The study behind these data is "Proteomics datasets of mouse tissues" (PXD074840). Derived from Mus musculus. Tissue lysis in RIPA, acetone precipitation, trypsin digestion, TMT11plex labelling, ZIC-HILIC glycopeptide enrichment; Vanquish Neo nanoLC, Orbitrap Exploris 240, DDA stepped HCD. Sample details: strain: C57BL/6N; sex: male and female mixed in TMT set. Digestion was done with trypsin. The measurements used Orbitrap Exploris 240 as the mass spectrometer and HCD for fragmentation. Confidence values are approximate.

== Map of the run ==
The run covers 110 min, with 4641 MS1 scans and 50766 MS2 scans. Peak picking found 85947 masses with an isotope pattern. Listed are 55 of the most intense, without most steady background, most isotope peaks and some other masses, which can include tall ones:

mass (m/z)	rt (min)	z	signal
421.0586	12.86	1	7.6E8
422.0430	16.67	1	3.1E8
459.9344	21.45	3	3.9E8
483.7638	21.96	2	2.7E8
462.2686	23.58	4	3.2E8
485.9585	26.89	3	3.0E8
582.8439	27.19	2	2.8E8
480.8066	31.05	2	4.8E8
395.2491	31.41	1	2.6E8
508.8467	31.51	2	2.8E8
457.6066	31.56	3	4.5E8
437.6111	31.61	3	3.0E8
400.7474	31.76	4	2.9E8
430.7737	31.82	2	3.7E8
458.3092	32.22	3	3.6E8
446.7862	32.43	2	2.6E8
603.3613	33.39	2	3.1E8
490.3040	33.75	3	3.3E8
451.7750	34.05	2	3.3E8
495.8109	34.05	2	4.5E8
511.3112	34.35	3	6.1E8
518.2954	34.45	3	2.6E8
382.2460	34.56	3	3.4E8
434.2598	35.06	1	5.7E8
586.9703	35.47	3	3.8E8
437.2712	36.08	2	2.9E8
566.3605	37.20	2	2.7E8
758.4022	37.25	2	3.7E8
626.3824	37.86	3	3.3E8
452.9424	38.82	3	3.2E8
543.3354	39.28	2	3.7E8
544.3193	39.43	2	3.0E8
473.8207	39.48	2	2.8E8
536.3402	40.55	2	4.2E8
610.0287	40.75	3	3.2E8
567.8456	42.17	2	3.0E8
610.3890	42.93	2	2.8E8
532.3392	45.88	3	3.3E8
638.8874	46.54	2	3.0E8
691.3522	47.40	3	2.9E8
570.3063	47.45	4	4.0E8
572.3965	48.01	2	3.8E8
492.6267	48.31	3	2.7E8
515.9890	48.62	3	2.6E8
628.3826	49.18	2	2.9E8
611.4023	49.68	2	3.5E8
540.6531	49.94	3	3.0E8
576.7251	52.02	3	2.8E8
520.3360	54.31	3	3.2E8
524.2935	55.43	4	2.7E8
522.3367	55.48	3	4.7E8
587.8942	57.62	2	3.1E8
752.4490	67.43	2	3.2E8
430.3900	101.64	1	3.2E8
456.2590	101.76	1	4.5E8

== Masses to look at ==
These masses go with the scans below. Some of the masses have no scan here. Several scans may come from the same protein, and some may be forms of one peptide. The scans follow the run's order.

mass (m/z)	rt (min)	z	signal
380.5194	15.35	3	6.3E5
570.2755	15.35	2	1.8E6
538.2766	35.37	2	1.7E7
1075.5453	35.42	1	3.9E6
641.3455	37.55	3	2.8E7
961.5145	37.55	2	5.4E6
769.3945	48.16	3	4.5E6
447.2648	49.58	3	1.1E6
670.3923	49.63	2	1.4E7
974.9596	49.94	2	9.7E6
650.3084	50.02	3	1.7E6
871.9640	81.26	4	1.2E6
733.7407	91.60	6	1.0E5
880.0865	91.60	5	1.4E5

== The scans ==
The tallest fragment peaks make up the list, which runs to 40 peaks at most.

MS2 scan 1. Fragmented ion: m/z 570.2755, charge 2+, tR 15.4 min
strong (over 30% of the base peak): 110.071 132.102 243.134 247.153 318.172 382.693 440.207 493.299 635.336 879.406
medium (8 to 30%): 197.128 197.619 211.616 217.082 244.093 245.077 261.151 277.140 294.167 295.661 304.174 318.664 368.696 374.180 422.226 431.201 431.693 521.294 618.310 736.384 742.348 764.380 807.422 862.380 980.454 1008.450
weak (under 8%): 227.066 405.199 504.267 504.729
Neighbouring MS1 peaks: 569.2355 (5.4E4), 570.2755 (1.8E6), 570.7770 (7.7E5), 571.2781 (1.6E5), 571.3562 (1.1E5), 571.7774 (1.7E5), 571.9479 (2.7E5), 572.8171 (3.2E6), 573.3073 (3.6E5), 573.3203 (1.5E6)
First choice: HRQVNEDEL (99%)
Ion assignments: 440.207 (b7++), 879.406 (b7), 110.071 (immonium H), 318.172 (b5++), 382.693 (b6++), 635.336 (b5), 132.102 (y1), 493.299 (a4), 243.134 (y2-H2O), 294.167 (b2), 521.294 (b4), 431.693 (b7-NH3++), 277.140 (b2-NH3), 736.384 (a6), 764.380 (b6), 245.077 (ED internal), 217.082 (ED-CO internal), 1008.450 (b8), 261.151 (b4++), 980.454 (a8), 422.226 (b3), 862.380 (b7-NH3), 244.093 (NE internal), 374.180 (b6-NH3++), 431.201 (b7-H2O++), 618.310 (b5-NH3), 504.267 (b4-NH3), 405.199 (b3-NH3), 227.066 (ED-H2O internal), 504.729 (b8++)

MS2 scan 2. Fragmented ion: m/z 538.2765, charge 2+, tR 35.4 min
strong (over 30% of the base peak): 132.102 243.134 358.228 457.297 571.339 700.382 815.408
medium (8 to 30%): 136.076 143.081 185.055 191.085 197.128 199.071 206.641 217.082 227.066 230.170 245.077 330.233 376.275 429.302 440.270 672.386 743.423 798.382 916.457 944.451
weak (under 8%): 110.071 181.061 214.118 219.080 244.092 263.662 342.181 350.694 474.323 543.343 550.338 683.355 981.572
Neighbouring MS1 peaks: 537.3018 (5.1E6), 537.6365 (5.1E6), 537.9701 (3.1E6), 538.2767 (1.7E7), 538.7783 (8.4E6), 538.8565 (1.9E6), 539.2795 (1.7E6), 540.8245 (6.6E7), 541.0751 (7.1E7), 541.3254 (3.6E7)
Against scan 1, this peptide measures about 64.00 Da lighter. Shared peaks include scan 1's y1. Moved by the same mass: that scan's b3 to 358.228 (b1 here), b4 to 457.297 (b2 here), b5 to 571.339 (b3 here), b6 to 700.382 (b4 here), b7 to 815.408 (b5 here).
First choice: [+229.1629]-QVNEDEL (99%)
Ion assignments: 358.228 (b1), 815.408 (b5), 457.297 (b2), 571.339 (b3), 132.102 (y1), 243.134 (y2-H2O), 700.382 (b4), 230.170 (cleaved tag), 672.386 (a4), 330.233 (a1), 429.302 (a2), 245.077 (ED internal), 798.382 (b5-NH3), 944.451 (b6), 227.066 (ED-H2O internal), 217.082 (ED-CO internal), 916.457 (a6), 440.270 (b2-NH3), 543.343 (a3), 244.092 (NE internal), 214.118 (VN internal), 683.355 (b4-NH3)

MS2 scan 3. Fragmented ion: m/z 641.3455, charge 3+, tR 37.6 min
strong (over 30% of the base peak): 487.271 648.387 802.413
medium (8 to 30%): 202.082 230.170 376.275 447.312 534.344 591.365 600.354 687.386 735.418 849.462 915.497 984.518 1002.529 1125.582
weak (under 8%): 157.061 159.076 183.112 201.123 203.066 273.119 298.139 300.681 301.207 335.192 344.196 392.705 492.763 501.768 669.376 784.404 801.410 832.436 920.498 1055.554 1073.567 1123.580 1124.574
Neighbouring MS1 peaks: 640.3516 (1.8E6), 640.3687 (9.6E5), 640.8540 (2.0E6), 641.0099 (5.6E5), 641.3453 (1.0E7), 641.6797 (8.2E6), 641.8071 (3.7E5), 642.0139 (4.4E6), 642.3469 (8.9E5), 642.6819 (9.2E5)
First choice: [+229.1629]-AGEISDLSANSGGSAK[+229.1629] (99%)
Ion assignments: 802.413 (b6), 648.387 (y5), 487.271 (b3), 376.275 (y1), 600.354 (b4), 591.365 (y4), 447.312 (y2), 230.170 (cleaved tag), 735.418 (y6), 915.497 (b7), 534.344 (y3), 984.518 (b8-H2O), 1002.529 (b8), 687.386 (b5), 849.462 (y7), 202.082 (NS internal), 832.436 (y7-NH3), 1073.567 (b9), 203.066 (SD internal), 784.404 (b6-H2O), 669.376 (b5-H2O), 201.123 (IS internal), 183.112 (IS-H2O internal), 1055.554 (b9-H2O), 273.119 (SAN internal), 159.076 (SA internal), 920.498 (y8), 301.207 (b1)

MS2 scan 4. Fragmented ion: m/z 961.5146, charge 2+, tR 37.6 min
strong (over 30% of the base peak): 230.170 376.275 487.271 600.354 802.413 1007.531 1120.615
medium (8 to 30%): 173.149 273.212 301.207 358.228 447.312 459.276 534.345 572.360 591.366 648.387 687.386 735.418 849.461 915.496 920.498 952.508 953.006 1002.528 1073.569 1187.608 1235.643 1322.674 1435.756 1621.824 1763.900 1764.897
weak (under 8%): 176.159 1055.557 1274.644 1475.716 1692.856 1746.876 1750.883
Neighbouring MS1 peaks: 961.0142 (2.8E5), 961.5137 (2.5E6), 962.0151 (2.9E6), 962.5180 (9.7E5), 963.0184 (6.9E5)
The same neutral mass as scan 3, at another charge and at about the same time. The peaks in common include scan 3's y1, y2, y3, y4, y5, y6, y7 and y8.
First choice: [+229.1629]-AGEISDLSANSGGSAK[+229.1629] (99%)
Ion assignments: 802.413 (b6), 230.170 (cleaved tag), 487.271 (b3), 376.275 (y1), 1120.615 (y10), 1007.531 (y9), 600.354 (b4), 953.006 (parent-NH3++), 735.418 (y6), 849.461 (y7), 648.387 (y5), 301.207 (b1), 1002.528 (b8), 1322.674 (y12), 915.496 (b7), 920.498 (y8), 447.312 (y2), 952.508 (parent-H2O++), 687.386 (b5), 459.276 (a3), 1187.608 (b10), 534.345 (y3), 273.212 (a1), 1073.569 (b9), 591.366 (y4), 572.360 (a4), 358.228 (b2), 1235.643 (y11), 1435.756 (y13), 1621.824 (y15), 1274.644 (b11), 1055.557 (b9-H2O), 1475.716 (b14)

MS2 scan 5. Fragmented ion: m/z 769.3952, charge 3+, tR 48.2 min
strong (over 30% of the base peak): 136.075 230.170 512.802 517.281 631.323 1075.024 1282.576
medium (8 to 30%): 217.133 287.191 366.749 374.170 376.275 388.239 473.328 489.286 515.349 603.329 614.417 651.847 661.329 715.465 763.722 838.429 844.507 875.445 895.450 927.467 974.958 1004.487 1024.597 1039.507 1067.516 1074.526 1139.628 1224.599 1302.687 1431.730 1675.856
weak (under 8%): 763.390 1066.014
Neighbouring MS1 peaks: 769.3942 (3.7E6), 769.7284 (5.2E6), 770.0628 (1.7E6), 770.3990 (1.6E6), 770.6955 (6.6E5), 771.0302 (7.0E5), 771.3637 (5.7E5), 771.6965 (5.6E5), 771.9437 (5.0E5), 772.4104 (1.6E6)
First choice: [+229.1629]-GTENPFEYDYETVRK[+229.1629] (99%)
Ion assignments: 631.323 (b4), 512.802 (y6++), 230.170 (cleaved tag), 136.075 (immonium Y), 1282.576 (b9), 517.281 (b3), 376.275 (y1), 1004.487 (b7), 838.429 (y11++), 715.465 (y4-NH3), 1024.597 (y6), 651.847 (y8++), 366.749 (y4++), 763.722 (parent-NH3+++), 875.445 (b6), 1302.687 (y8), 1675.856 (y11), 515.349 (y2-NH3), 388.239 (b2), 844.507 (y5-NH3), 895.450 (y12++), 614.417 (y3-NH3), 1139.628 (y7), 489.286 (a3), 603.329 (a4), 1431.730 (y9), 374.170 (PFE internal), 287.191 (b1), 763.390 (parent-H2O+++)

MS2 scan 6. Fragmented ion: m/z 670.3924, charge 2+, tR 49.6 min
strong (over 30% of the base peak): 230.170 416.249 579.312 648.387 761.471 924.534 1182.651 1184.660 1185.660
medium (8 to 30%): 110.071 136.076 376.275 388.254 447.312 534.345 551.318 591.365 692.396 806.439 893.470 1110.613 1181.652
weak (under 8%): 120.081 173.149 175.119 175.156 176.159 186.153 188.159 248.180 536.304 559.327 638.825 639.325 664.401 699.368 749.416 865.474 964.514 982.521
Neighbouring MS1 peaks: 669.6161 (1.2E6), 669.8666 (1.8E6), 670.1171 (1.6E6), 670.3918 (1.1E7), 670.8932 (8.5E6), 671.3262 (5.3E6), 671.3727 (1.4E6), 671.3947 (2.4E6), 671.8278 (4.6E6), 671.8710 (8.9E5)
First choice: [+229.1629]-WYLGGSAK[+229.1629] (99%)
Ion assignments: 230.170 (cleaved tag), 648.387 (y5), 416.249 (b1), 924.534 (y7), 579.312 (b2), 761.471 (y6), 376.275 (y1), 692.396 (b3), 388.254 (a1), 591.365 (y4), 551.318 (a2), 447.312 (y2), 136.076 (immonium Y), 893.470 (b6), 806.439 (b5), 534.345 (y3), 749.416 (b4), 964.514 (b7), 664.401 (a3), 865.474 (a6)

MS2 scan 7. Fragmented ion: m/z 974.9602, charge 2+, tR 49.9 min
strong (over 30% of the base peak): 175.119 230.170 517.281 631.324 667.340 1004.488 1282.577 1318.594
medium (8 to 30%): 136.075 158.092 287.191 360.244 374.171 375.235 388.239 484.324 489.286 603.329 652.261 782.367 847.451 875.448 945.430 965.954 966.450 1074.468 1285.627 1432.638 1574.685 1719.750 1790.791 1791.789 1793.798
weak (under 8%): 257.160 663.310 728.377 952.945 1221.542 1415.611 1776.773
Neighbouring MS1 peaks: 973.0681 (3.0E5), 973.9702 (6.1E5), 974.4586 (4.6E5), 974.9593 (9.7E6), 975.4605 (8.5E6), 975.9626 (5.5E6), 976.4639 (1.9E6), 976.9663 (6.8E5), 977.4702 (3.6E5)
Relative to scan 5, this peptide measures about 357.26 Da lighter. The peaks in common include that scan's b1, b2, b3, b4, b6, b7 and b9. Moved by the same mass: scan 5's y6 to 667.340 (y5 here), y7 to 782.367 (y6 here), y8 to 945.430 (y7 here), y9 to 1074.468 (y8 here), y11 to 1318.594 (y10 here).
First choice: [+229.1629]-GTENPFEYDYETVR (99%)
Ion assignments: 667.340 (y5), 631.324 (b4), 175.119 (y1), 1318.594 (y10), 230.170 (cleaved tag), 1282.577 (b9), 517.281 (b3), 1004.488 (b7), 945.430 (y7), 136.075 (immonium Y), 375.235 (y3), 966.450 (parent-NH3++), 489.286 (a3), 603.329 (a4), 875.448 (b6), 1432.638 (y11), 388.239 (b2), 287.191 (b1), 965.954 (parent-H2O++), 1074.468 (y8), 847.451 (a6), 652.261 (PFEYD internal), 360.244 (a2), 158.092 (y1-NH3), 782.367 (y6), 1574.685 (b11), 374.171 (PFE internal), 728.377 (b5), 1415.611 (y11-NH3), 1221.542 (y9), 257.160 (y2-NH3)

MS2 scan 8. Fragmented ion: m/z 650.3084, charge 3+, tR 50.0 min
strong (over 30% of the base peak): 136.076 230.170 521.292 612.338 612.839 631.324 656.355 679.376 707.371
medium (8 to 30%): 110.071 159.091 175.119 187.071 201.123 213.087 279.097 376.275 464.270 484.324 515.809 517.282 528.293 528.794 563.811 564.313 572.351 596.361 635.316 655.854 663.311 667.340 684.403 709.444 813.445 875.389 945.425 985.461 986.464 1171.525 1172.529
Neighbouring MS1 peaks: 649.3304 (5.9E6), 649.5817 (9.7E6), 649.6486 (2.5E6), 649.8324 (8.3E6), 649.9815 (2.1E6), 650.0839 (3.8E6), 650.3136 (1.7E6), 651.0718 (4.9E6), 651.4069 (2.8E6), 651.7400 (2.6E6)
Same neutral mass as scan 7, in a different charge state and at about the same time. Recurring here: scan 7's b3, b4, y1, y5 and y7.
First choice: [+229.1629]-GTENPFEYDYETVR (90%)
Ion assignments: 136.076 (immonium Y), 631.324 (b4), 230.170 (cleaved tag), 175.119 (y1), 945.425 (y7), 517.282 (b3), 667.340 (y5)

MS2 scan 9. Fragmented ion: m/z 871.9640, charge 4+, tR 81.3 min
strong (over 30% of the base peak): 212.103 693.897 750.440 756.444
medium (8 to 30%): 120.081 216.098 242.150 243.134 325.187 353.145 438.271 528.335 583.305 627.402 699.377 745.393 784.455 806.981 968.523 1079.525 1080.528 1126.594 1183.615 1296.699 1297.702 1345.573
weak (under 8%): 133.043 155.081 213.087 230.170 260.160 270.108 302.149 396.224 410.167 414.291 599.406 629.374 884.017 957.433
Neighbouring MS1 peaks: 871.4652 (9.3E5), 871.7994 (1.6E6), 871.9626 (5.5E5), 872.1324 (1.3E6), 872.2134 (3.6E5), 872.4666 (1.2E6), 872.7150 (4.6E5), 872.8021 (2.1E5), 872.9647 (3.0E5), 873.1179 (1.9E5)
First choice: [+229.1629]-LK[+229.1629]GIEEEEILPGFILC[+57.0215]DLNNLC[+57.0215]HSGR (90%)
Ion assignments: 693.897 (b8++), 750.440 (b9++), 806.981 (b10++), 120.081 (immonium F), 1345.573 (y11), 302.149 (y3-NH3), 629.374 (b7++), 884.017 (b12++), 230.170 (cleaved tag), 957.433 (y8), 133.043 (immonium C(cam))
Further peaks fit a co-eluting peptide: [+229.1629]-ALNVEPDGTGLTC[+57.0215]SLAPNILSQL, charge 3, m/z 871.47; its peaks: 260.160 (y2), 414.291 (b2), 528.335 (b3), 627.402 (b4), 756.444 (b5), 784.455 (y7), 968.523 (b7), 1126.594 (b9), 1183.615 (b10), 1296.699 (b11)

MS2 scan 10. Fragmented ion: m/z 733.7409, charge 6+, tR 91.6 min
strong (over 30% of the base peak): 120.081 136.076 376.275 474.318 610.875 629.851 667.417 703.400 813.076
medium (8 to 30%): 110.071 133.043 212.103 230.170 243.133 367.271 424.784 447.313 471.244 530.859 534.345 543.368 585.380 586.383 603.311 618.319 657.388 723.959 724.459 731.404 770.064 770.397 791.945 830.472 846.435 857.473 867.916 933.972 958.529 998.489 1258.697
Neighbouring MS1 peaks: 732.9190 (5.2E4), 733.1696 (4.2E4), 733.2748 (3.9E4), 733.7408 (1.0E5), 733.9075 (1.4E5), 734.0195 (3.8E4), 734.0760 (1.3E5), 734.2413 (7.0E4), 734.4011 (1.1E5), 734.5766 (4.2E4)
First choice: [+229.1629]-SIIC[+57.0215]PGYNAVLHIHTC[+57.0215]IEEVEITALIC[+57.0215]LVDK[+229.1629]K[+229.1629] with an M+1 precursor (90%)
Ion assignments: 610.875 (y6++), 667.417 (y7++), 813.076 (b19+++), 136.076 (immonium Y), 376.275 (y1), 703.400 (b4), 474.318 (y4++), 530.859 (y5++), 543.368 (b3), 243.133 (IE internal), 770.397 (b18+++ 13C), 724.459 (y8++ 13C), 723.959 (y8++), 424.784 (y3++), 133.043 (immonium C(cam)), 230.170 (cleaved tag), 367.271 (y2++), 471.244 (IEEV internal), 857.473 (b6), 110.071 (immonium H), 770.064 (b18+++)

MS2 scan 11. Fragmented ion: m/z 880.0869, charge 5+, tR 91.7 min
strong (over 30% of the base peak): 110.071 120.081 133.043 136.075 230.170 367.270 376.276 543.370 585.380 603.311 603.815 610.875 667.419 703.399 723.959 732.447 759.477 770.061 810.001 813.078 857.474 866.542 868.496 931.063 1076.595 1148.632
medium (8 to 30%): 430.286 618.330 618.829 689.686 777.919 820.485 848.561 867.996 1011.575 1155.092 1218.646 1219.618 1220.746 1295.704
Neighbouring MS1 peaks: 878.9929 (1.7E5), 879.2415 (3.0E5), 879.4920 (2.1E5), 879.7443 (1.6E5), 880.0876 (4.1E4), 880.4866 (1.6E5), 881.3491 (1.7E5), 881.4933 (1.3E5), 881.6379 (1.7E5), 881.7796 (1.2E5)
First choice: [+229.1629]-SIIC[+57.0215]PGYNAVLHIHTC[+57.0215]IEEVEITALIC[+57.0215]LVDK[+229.1629]K[+229.1629] (99%)
Ion assignments: 667.419 (y7++), 610.875 (y6++), 703.399 (b4), 810.001 (y10++), 723.959 (y8++), 813.078 (b19+++), 759.477 (y9++), 376.276 (y1), 367.270 (y2++), 136.075 (immonium Y), 543.370 (b3), 110.071 (immonium H), 857.474 (b6), 770.061 (b18+++), 230.170 (cleaved tag), 866.542 (y11++), 133.043 (immonium C(cam)), 931.063 (y12++), 777.919 (b12++), 430.286 (b2), 848.561 (y3), 1220.746 (y6)

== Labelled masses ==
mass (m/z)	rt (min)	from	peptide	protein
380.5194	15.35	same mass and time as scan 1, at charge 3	HRQVNEDEL	Fxyd2
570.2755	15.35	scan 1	HRQVNEDEL	Fxyd2
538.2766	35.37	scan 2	[+229.1629]-QVNEDEL	Fxyd2
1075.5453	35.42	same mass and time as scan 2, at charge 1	[+229.1629]-QVNEDEL	Fxyd2
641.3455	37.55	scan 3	[+229.1629]-AGEISDLSANSGGSAK[+229.1629]	Fxyd2
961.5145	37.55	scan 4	[+229.1629]-AGEISDLSANSGGSAK[+229.1629]	Fxyd2
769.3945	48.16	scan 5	[+229.1629]-GTENPFEYDYETVRK[+229.1629]	Fxyd2
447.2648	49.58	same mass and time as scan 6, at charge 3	[+229.1629]-WYLGGSAK[+229.1629]	a variant or close relative of Fxyd2
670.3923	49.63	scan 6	[+229.1629]-WYLGGSAK[+229.1629]	a variant or close relative of Fxyd2
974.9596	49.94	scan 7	[+229.1629]-GTENPFEYDYETVR	Fxyd2
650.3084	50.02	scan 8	[+229.1629]-GTENPFEYDYETVR	Fxyd2
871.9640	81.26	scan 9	[+229.1629]-LK[+229.1629]GIEEEEILPGFILC[+57.0215]DLNNLC[+57.0215]HSGR	Gspt1
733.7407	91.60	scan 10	[+229.1629]-SIIC[+57.0215]PGYNAVLHIHTC[+57.0215]IEEVEITALIC[+57.0215]LVDK[+229.1629]K[+229.1629] with an M+1 precursor	Gspt1
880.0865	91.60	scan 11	[+229.1629]-SIIC[+57.0215]PGYNAVLHIHTC[+57.0215]IEEVEITALIC[+57.0215]LVDK[+229.1629]K[+229.1629]	Gspt1

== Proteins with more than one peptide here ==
- Scans 1, 2, 3, 4, 5, 6, 7 and 8: 6 peptides of Sodium/potassium-transporting ATPase subunit gamma (Fxyd2, Q04646) or of its close relatives.
- Scans 9, 10 and 11: 2 peptides of Eukaryotic peptide chain release factor GTP-binding subunit ERF3A (Gspt1, Q8R050). These scans cover residues 503-528 and 541-572 of its 636 residues.